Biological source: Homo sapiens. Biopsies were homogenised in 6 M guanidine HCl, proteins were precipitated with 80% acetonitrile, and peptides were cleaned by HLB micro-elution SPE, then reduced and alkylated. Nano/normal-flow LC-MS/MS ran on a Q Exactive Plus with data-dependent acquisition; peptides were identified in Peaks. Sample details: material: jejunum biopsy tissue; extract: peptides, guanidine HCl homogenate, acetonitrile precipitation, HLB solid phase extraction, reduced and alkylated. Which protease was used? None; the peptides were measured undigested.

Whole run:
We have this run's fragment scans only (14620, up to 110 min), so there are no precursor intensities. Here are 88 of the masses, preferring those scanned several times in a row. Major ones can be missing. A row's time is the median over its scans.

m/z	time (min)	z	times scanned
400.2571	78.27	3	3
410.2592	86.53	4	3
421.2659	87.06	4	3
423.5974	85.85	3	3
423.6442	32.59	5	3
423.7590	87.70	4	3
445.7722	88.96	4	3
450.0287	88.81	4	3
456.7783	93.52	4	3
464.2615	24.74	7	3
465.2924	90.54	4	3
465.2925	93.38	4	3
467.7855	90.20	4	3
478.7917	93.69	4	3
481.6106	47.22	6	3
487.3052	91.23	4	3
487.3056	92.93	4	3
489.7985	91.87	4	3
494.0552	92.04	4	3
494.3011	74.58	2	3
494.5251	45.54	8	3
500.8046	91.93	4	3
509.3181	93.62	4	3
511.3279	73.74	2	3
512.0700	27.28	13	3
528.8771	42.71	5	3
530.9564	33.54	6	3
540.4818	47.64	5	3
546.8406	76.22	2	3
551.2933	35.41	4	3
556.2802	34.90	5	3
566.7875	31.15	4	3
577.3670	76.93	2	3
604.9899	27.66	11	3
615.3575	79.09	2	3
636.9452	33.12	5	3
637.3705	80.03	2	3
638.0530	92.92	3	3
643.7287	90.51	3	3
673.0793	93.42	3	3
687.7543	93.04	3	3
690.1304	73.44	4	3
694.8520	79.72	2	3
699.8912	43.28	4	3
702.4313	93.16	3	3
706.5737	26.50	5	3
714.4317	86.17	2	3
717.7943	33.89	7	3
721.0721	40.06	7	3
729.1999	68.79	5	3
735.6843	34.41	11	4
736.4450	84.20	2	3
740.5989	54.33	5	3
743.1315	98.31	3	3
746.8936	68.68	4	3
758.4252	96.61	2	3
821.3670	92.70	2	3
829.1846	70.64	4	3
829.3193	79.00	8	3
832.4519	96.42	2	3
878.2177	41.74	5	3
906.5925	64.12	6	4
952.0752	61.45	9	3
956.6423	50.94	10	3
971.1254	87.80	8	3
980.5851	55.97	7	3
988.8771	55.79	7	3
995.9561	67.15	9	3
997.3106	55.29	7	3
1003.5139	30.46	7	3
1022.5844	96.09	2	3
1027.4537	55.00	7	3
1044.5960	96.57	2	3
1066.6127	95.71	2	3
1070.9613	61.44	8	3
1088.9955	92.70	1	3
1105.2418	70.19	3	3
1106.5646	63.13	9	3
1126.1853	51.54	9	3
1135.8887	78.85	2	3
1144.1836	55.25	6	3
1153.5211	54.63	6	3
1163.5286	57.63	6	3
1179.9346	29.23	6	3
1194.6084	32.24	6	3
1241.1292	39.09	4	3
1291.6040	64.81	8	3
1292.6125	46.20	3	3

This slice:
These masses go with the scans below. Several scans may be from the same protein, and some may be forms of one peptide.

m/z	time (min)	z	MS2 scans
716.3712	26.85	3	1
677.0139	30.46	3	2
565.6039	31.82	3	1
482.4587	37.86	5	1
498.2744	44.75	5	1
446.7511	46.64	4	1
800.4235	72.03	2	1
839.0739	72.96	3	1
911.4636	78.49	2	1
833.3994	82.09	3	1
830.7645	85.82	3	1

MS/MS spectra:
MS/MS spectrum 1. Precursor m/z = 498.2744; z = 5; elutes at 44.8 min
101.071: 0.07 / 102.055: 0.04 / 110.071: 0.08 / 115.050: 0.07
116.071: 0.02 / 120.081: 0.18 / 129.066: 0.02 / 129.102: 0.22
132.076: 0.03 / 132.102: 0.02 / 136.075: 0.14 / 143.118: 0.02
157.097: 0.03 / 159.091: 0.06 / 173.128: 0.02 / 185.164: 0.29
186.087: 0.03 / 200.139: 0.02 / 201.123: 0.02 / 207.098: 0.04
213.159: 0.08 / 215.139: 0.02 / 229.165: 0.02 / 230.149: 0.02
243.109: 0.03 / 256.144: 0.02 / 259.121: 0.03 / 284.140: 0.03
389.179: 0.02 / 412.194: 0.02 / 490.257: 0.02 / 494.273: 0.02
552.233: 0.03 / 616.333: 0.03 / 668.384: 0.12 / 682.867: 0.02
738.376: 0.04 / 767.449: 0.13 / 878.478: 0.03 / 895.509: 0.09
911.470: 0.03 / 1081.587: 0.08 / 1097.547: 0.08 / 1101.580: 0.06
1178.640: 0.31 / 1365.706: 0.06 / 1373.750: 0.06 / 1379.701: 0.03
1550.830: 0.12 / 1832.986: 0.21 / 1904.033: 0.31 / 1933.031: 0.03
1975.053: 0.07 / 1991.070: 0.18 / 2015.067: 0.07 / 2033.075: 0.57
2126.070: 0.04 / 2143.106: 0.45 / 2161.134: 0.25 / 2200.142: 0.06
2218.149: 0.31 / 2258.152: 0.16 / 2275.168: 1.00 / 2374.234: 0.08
Likeliest peptide: IVGGQEAPRSKWPWQVSLRVHG
Probability: 99%
Runners-up: -
Ion assignments: y6 = 668.384, y7 +V = 767.449, y8 +Q = 895.509, y9 +W = 1081.587, y10 +P = 1178.640, y11(2+) +W = 682.867, y15 = 1832.986, y16 +A = 1904.033, y17 +E = 2033.075, y18 +Q = 2161.134, y19 +G = 2218.149, y20 +G = 2275.168, y21 +V = 2374.234, b2 +IV = 213.159, y8-17 = 878.478, y17-18 = 2015.067, y18-18 = 2143.106, y19-18 = 2200.142, y20-17 = 2258.152, a2 = 185.164, internal GG = 115.050, internal VG-28 = 129.102, internal VG = 157.097, internal SL-28 = 173.128, internal GQ = 186.087, internal SL = 201.123, internal GGQ = 243.109, internal WP-28 = 256.144, internal WP = 284.140, internal PWQ = 412.194, imm Q = 101.071, imm E = 102.055, imm H = 110.071, imm W = 159.091

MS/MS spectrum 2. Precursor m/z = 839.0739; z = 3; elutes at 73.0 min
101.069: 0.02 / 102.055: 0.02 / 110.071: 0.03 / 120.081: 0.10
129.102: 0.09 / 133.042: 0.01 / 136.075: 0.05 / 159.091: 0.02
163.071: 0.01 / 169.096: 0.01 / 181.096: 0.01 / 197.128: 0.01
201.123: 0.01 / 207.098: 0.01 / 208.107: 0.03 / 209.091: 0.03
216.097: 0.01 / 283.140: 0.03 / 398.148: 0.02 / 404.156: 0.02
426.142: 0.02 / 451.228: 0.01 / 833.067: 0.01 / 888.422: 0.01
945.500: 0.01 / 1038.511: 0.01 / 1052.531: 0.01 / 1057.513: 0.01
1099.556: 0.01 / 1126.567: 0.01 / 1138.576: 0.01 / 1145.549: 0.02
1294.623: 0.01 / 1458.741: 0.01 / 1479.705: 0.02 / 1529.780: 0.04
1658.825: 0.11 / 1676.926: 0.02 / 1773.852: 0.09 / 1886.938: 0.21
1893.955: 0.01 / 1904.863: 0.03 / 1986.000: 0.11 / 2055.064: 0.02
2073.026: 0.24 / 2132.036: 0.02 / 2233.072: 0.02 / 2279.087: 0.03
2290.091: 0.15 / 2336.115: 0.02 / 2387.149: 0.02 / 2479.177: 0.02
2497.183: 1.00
Likeliest peptide: QPGC(cam)SVLDEAFQRYRDLLFGSG
Probability: 99%
Runners-up: -
Ion assignments: y2 +SG = 163.071, y12 = 1458.741, y13 +A = 1529.780, y14 +E = 1658.825, y15 +D = 1773.852, y16 +L = 1886.938, y17 +V = 1986.000, y18 +S = 2073.026, y19 +C(cam) = 2233.072, y20 +G = 2290.091, y20(2+) = 1145.549, y21 +P = 2387.149, b3 +QPG = 283.140, b2-18 = 208.107, b2-17 = 209.091, b4-17 = 426.142, b16-18 = 1904.863, b18-17 = 2132.036, b19-17 = 2279.087, b20-17 = 2336.115, a1 = 101.069, prec-18(3+) = 833.067, imm E = 102.055, imm F = 120.081, imm C(cam) = 133.042, imm Y = 136.075

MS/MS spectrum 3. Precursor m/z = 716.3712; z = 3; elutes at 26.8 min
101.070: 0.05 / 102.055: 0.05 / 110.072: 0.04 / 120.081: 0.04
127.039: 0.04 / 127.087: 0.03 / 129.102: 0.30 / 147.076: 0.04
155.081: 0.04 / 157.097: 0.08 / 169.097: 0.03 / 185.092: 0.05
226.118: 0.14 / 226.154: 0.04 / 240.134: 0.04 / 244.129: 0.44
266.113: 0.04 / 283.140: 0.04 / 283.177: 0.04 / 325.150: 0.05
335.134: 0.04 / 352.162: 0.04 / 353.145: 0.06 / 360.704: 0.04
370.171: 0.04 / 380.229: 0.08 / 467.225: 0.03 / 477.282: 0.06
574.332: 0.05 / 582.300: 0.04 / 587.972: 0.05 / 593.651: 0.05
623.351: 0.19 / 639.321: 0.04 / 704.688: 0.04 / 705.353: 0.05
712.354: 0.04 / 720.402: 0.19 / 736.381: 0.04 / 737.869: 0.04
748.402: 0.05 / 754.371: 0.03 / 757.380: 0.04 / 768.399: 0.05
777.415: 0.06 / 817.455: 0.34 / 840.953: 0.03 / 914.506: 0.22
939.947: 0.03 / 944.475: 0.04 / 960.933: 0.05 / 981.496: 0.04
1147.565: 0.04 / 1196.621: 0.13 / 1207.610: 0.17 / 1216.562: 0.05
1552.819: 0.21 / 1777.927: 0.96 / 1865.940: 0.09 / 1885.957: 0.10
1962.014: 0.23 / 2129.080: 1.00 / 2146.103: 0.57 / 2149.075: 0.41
Likeliest peptide: QGPSPQGGNKPQGPPPPPGKPQ
Probability: 99%
Runners-up: -
Ion assignments: y1 +Q = 147.076, y2 +P = 244.129, y6 = 623.351, y7 +P = 720.402, y7(2+) = 360.704, y8 +P = 817.455, y9 +P = 914.506, y15(2+) = 748.402, y16 +G = 1552.819, y18 +PQ = 1777.927, y20 +PS = 1962.014, b3 +QGP = 283.140, b4 +S = 370.171, b5 +P = 467.225, y2-18 = 226.118, y16-17(2+) = 768.399, b3-17 = 266.113, b4-18 = 352.162, b4-17 = 353.145, b13-17 = 1216.562, b15-18(2+) = 705.353, b16-17(2+) = 754.371, b20-18 = 1885.957, a1 = 101.070, internal GP-28 = 127.087, internal GP = 155.081, internal PS-28 = 157.097, internal PS = 185.092, internal KP = 226.154, internal PGK = 283.177, internal PPGK = 380.229, internal PPPGK = 477.282, internal PPPPGK = 574.332, internal PQGGNK = 582.300

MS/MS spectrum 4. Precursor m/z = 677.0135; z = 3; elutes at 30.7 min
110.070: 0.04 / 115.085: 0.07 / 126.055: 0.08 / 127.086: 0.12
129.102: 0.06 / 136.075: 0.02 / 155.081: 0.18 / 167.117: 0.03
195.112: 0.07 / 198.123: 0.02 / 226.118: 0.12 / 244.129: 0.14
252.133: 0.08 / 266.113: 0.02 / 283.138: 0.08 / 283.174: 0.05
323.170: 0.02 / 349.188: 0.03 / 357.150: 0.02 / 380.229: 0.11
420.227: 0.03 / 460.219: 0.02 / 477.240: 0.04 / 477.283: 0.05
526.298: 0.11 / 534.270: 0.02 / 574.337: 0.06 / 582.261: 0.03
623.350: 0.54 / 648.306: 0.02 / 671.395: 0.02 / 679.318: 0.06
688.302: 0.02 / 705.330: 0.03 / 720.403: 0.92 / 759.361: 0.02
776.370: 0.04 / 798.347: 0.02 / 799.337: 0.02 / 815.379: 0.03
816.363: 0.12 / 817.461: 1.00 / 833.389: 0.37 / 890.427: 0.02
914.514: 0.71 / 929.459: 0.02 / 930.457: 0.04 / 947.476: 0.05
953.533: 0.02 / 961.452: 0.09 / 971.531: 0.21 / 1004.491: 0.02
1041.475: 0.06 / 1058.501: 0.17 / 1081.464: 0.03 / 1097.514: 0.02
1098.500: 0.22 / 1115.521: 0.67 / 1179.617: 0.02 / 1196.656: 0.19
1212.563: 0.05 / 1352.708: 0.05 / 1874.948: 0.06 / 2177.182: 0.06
Likeliest peptide: GPPPQGGNQPQGPPPPPGKPQ
Probability: 99%
Runners-up: -
Ion assignments: y2 +PQ = 244.129, y5 +PGK = 526.298, y6 +P = 623.350, y7 +P = 720.403, y8 +P = 817.461, y9 +P = 914.514, y10 +G = 971.531, y19 = 1874.948, b2 +GP = 155.081, b3 +P = 252.133, b4 +P = 349.188, b5 +Q = 477.240, b6 +G = 534.270, b8 +GN = 705.330, b9 +Q = 833.389, b11 +PQ = 1058.501, b12 +G = 1115.521, b13 +P = 1212.563, y2-18 = 226.118, y12-17 = 1179.617, y19-17(2+) = 929.459, b5-17 = 460.219, b8-17 = 688.302, b9-18 = 815.379, b9-17 = 816.363, b11-17 = 1041.475, b12-18 = 1097.514, b12-17 = 1098.500, a2 = 127.086, internal PP-28 = 167.117, internal PP = 195.112, internal PQG = 283.138, internal PGK = 283.174, internal PPQ = 323.170, internal QGGN = 357.150, internal PPGK = 380.229, internal PPPQ = 420.227, internal PPPGK = 477.283, internal PPPPGK = 574.337, internal PQGGNQ = 582.261

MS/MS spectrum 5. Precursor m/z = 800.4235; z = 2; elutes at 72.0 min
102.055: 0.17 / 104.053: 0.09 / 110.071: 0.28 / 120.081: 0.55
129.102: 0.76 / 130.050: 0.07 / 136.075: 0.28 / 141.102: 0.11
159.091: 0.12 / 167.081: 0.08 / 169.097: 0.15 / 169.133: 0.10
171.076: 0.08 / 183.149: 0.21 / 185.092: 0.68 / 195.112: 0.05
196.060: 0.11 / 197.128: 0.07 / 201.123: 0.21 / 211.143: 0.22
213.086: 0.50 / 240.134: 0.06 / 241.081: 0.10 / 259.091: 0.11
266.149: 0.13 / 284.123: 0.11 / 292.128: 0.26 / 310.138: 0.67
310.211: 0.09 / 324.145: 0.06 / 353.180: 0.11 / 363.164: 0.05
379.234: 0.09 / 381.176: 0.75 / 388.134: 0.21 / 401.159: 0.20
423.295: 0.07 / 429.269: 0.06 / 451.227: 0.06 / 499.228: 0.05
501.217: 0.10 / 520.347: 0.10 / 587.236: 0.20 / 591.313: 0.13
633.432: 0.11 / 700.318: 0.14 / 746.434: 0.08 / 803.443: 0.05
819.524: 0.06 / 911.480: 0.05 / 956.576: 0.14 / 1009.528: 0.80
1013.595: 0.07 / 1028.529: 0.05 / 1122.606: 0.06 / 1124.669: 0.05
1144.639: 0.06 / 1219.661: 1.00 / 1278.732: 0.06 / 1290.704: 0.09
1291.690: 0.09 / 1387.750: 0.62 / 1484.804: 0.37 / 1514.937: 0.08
Likeliest peptide: DPPAPLPLVIWHGMG
Probability: 99%
Runners-up: -
Ion assignments: y4 = 401.159, y5 +W = 587.236, y6 +I = 700.318, y9 +PLV = 1009.528, y10 +L = 1122.606, y11 +P = 1219.661, y12 +A = 1290.704, y13 +P = 1387.750, y14 +P = 1484.804, b2 +DP = 213.086, b3 +P = 310.138, b4 +A = 381.176, b6 +PL = 591.313, b10 = 1013.595, b3-18 = 292.128, b4-18 = 363.164, a2 = 185.092, a4 = 353.180, internal PA-28 = 141.102, internal PA = 169.097, internal PL-28 = 183.149, internal PP = 195.112, internal PL = 211.143, internal PPA = 266.149, internal PLV = 310.211, internal WH = 324.145, internal PAPL = 379.234, internal LPLV = 423.295, internal PLPLV = 520.347, internal PLPLVI = 633.432, internal PLVIWH = 746.434, imm M = 104.053, imm H = 110.071, imm W = 159.091

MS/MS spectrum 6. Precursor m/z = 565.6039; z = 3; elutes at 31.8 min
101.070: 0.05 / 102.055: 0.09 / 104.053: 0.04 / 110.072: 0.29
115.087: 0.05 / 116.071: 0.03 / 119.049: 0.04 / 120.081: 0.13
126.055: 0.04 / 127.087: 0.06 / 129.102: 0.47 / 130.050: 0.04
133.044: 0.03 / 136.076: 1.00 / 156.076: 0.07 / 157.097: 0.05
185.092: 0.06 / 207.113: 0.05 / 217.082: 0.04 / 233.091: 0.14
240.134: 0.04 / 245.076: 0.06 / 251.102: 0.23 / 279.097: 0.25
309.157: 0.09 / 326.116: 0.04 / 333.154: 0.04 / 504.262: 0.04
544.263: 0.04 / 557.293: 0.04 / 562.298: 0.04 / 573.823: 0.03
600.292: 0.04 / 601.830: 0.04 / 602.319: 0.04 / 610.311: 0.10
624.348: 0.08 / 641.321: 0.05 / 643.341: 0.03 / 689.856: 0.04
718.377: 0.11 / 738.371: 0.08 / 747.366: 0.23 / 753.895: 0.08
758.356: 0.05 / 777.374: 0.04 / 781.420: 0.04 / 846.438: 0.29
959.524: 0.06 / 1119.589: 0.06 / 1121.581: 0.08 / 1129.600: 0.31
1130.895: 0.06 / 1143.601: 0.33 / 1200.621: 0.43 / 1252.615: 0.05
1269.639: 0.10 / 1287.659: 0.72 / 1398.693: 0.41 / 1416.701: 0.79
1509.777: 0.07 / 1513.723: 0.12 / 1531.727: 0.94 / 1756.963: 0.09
Likeliest peptide: YDESGPSIVHRKC(cam)F
Probability: 99%
Runners-up: -
Ion assignments: y2 +C(cam)F = 326.116, y4 +RK = 610.311, y5 +H = 747.366, y6 +V = 846.438, y7 +I = 959.524, y9 +PS = 1143.601, y10 +G = 1200.621, y11 +S = 1287.659, y12 +E = 1416.701, y13 +D = 1531.727, b2 +YD = 279.097, y11-18 = 1269.639, y12-18 = 1398.693, y13-18 = 1513.723, a2 = 251.102, internal PS-28 = 157.097, internal PS = 185.092, internal ES = 217.082, internal DE = 245.076, imm E = 102.055, imm H = 110.072, imm F = 120.081, imm C(cam) = 133.044, imm Y = 136.076

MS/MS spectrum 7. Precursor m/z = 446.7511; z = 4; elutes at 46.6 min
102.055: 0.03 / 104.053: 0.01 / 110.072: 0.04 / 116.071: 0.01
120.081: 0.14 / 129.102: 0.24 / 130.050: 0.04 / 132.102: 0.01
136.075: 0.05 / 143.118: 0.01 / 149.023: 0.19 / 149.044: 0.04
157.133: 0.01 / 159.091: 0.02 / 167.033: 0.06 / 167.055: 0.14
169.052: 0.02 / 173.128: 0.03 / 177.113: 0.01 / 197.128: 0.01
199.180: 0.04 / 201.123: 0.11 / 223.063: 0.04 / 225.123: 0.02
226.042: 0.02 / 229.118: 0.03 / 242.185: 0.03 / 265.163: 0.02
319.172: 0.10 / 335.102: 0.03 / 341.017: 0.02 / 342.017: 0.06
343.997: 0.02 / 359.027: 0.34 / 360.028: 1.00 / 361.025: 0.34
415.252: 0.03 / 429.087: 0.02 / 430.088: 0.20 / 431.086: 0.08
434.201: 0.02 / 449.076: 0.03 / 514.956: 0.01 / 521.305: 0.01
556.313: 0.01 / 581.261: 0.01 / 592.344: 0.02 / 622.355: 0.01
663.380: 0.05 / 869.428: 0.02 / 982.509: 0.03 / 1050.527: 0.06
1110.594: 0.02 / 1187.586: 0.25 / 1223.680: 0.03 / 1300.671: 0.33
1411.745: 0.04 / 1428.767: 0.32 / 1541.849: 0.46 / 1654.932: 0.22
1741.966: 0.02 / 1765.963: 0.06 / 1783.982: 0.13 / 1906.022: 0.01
Likeliest peptide: (ac)-SILKIHAREIFDSRG
Probability: 99%
Runners-up: -
Ion assignments: y3 +SRG = 319.172, y4 +D = 434.201, y5 +F = 581.261, y9 = 1050.527, y10 +H = 1187.586, y11 +I = 1300.671, y12 +K = 1428.767, y13 +L = 1541.849, y14 +I = 1654.932, b1 +(ac)-S = 130.050, y12-17 = 1411.745, b2-18 = 225.123, a1 = 102.055, prec = 1783.982, imm H = 110.072, imm F = 120.081

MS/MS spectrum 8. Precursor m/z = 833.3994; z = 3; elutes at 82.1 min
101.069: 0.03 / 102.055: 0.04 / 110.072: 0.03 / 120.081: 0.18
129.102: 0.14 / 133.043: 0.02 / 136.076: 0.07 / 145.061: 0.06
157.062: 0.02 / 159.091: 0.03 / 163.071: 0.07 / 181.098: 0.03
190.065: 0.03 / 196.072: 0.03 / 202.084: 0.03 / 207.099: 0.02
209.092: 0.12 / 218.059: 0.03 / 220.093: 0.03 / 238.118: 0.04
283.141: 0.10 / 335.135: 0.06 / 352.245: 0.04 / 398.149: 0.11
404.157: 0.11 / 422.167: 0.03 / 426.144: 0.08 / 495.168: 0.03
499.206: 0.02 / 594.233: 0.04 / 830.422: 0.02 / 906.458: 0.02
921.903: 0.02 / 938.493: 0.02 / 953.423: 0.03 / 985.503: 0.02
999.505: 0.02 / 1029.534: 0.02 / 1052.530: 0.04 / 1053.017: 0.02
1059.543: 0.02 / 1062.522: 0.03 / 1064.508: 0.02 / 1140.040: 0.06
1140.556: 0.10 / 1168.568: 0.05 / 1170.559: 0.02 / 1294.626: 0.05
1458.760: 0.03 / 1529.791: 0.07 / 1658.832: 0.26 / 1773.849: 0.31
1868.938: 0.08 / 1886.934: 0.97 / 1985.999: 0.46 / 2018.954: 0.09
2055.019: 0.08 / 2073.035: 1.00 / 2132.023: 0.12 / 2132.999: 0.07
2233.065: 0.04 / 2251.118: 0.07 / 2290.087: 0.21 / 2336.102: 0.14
Relative to scan 2, the neutral mass is about 17.02 Da lighter. The peaks in common include that scan's y13, y14, y15, y16, y17, y18, y19 and y20.
Likeliest peptide: (pyro)-QPGC(cam)SVLDEAFQRYRDLLFGSG
Probability: 99%
Runners-up: -
Ion assignments: y2 +SG = 163.071, y3 +G = 220.093, y12 = 1458.760, y13 +A = 1529.791, y14 +E = 1658.832, y15 +D = 1773.849, y16 +L = 1886.934, y17 +V = 1985.999, y18 +S = 2073.035, y19 +C(cam) = 2233.065, y20 +G = 2290.087, b2 +(pyro)-QP = 209.092, b4 +GC(cam) = 426.144, b16(2+) = 953.423, b17 +L = 2018.954, b18 +L = 2132.023, b19(2+) +F = 1140.040, b20 +G = 2336.102, b20(2+) = 1168.568, y2-18 = 145.061, y3-18 = 202.084, y16-18 = 1868.938, y18-18 = 2055.019, b5-18 = 495.168, b6-18 = 594.233, a2 = 181.098, a3 = 238.118, a4 = 398.149, internal GC(cam)-28 = 190.065, internal GC(cam) = 218.059, internal GC(cam)SV = 404.157, imm Q = 101.069, imm E = 102.055, imm F = 120.081, imm C(cam) = 133.043, imm Y = 136.076

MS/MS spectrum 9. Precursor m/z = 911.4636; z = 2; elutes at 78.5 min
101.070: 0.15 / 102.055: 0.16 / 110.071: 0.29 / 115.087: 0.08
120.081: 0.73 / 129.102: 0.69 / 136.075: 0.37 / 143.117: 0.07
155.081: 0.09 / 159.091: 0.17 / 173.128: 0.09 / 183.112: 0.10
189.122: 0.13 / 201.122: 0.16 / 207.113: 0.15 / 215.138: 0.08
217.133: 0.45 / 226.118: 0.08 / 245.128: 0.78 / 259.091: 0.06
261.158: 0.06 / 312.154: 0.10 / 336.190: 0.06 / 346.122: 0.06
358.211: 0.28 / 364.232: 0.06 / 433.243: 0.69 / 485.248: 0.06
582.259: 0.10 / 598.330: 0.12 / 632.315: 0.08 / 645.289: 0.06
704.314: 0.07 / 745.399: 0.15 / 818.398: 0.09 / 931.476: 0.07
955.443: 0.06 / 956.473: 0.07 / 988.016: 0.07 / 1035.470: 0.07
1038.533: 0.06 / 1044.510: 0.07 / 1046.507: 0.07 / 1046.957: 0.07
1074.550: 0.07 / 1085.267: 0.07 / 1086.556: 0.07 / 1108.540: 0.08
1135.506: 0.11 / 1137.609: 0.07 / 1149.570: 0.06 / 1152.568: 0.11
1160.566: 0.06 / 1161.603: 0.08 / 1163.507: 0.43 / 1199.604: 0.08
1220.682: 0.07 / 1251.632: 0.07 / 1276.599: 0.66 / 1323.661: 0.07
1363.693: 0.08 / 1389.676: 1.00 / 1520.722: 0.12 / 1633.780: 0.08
Likeliest peptide: LSEEWFYAHIIPFLG
Probability: 99%
Runners-up: -
Ion assignments: y2 +LG = 189.122, y3 +F = 336.190, y4 +P = 433.243, b2 +LS = 201.122, b5 +EEW = 645.289, b9 = 1163.507, b9(2+) = 582.259, b10 +I = 1276.599, b11 +I = 1389.676, b13 +PF = 1633.780, b2-18 = 183.112, b3-18 = 312.154, a2 = 173.128, internal PF-28 = 217.133, internal PF = 245.128, internal EE = 259.091, internal FL = 261.158, internal SEE = 346.122, internal IPF = 358.211, internal HII = 364.232, internal YAHI = 485.248, imm E = 102.055, imm H = 110.071, imm F = 120.081, imm Y = 136.075, imm W = 159.091

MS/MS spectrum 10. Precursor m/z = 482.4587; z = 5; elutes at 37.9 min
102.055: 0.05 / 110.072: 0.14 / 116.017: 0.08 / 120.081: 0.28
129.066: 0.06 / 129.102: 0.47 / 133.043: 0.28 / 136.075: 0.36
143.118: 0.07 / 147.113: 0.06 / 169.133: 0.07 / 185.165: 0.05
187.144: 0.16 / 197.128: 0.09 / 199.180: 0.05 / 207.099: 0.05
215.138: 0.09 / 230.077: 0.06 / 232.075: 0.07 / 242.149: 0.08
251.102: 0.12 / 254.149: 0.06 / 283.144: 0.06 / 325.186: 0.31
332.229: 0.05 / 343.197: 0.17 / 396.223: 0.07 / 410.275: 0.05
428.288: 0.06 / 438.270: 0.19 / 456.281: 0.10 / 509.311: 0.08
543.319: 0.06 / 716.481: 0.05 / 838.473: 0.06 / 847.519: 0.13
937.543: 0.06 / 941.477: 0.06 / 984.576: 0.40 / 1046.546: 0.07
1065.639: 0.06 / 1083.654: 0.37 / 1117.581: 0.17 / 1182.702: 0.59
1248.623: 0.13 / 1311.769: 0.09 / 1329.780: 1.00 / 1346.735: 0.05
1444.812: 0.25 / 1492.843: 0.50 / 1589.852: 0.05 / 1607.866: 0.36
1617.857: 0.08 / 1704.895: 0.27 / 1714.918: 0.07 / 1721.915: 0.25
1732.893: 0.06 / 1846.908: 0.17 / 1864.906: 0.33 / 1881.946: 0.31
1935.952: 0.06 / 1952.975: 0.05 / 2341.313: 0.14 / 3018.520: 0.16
Likeliest peptide: AGLTIAC(cam)NDYFVVHMKQKGKK
Probability: 99%
Runners-up: -
Ion assignments: y1 +K = 147.113, y3 +GK = 332.229, y6 +KQK = 716.481, y7 +M = 847.519, y8 +H = 984.576, y9 +V = 1083.654, y10 +V = 1182.702, y11 +F = 1329.780, y12 +Y = 1492.843, y13 +D = 1607.866, y14 +N = 1721.915, y15 +C(cam) = 1881.946, y15(2+) = 941.477, y16 +A = 1952.975, b2 +AG = 129.066, b3 +L = 242.149, b4 +T = 343.197, b5 +I = 456.281, y1-18 = 129.102, y13-18 = 1589.852, y14-17 = 1704.895, y15-17 = 1864.906, y16-17 = 1935.952, b4-18 = 325.186, b5-18 = 438.270, b6-18 = 509.311, a5 = 428.288, internal LT-28 = 187.144, internal LT-18 = 197.128, internal LT = 215.138, internal ND = 230.077, internal AC(cam) = 232.075, imm H = 110.072, imm F = 120.081, imm C(cam) = 133.043, imm Y = 136.075

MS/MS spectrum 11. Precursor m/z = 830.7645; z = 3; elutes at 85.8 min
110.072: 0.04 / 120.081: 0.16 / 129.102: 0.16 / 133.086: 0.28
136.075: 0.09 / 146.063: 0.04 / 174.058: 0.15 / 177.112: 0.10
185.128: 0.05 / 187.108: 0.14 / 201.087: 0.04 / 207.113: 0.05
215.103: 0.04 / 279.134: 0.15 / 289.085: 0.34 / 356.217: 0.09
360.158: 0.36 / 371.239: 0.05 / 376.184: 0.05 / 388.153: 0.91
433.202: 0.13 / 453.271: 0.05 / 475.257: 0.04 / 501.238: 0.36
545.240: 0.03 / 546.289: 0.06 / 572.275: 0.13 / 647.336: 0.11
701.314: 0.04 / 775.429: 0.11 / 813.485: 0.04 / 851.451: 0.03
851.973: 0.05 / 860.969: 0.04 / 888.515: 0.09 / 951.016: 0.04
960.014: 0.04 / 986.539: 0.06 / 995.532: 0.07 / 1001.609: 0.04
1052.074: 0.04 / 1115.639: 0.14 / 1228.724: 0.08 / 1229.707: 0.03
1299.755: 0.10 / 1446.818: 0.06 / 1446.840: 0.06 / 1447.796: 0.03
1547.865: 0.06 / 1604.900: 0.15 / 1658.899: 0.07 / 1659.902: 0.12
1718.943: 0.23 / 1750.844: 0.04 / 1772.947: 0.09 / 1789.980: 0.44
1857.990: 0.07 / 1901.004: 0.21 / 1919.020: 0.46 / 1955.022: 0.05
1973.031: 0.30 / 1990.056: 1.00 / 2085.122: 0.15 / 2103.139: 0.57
Likeliest peptide: (ac)-MDVLAEANGTFALNLLKTLGKDN
Probability: 90%
Runners-up: -
Ion assignments: y3 +KDN = 376.184, y4 +G = 433.202, y5 +L = 546.289, y6 +T = 647.336, y7 +K = 775.429, y8 +L = 888.515, y10 +NL = 1115.639, y11 +L = 1228.724, y12 +A = 1299.755, y13 +F = 1446.840, y14 +T = 1547.865, y15 +G = 1604.900, y16 +N = 1718.943, y17 +A = 1789.980, y18 +E = 1919.020, y18(2+) = 960.014, y19 +A = 1990.056, y19(2+) = 995.532, y20 +L = 2103.139, y20(2+) = 1052.074, b1 +(ac)-M = 174.058, b2 +D = 289.085, b3 +V = 388.153, b4 +L = 501.238, b5 +A = 572.275, b6 +E = 701.314, y17-17 = 1772.947, y18-18 = 1901.004, y18-18(2+) = 951.016, y19-17 = 1973.031, y20-18 = 2085.122, a1 = 146.063, a3 = 360.158, internal LA = 185.128, internal DV-28 = 187.108, internal AE = 201.087, internal DV = 215.103, imm F = 120.081

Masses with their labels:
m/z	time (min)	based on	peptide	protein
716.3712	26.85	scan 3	QGPSPQGGNKPQGPPPPPGKPQ	PRB1
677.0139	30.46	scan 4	GPPPQGGNQPQGPPPPPGKPQ	PRB1 (or a close relative)
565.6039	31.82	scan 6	YDESGPSIVHRKC(cam)F	ACTB (or a close relative)
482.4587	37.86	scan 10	AGLTIAC(cam)NDYFVVHMKQKGKK	S100A10
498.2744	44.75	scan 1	IVGGQEAPRSKWPWQVSLRVHG	TPSAB1
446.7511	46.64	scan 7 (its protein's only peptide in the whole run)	(ac)-SILKIHAREIFDSRG	ENO1 (rests on one peptide)
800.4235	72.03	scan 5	DPPAPLPLVIWHGMG	PPT1
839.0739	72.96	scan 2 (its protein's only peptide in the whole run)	QPGC(cam)SVLDEAFQRYRDLLFGSG	HEXA (rests on one peptide)
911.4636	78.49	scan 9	LSEEWFYAHIIPFLG	PPT1
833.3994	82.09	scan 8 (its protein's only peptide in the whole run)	(pyro)-QPGC(cam)SVLDEAFQRYRDLLFGSG	HEXA (rests on one peptide)
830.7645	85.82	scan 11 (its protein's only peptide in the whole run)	(ac)-MDVLAEANGTFALNLLKTLGKDN	SERPINB6 (rests on one peptide)

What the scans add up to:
- Scans 3 and 4: 2 peptides of Basic salivary proline-rich protein 1 (PRB1, P04280). These scans cover residues 37-58 and 99-119 of its 392 residues. 1 of the peptides could also come from a close relative.
- Scans 5 and 9: 2 peptides of Palmitoyl-protein thioesterase 1 (PPT1, P50897). These scans cover residues 28-42 and 292-306 of its 306 residues.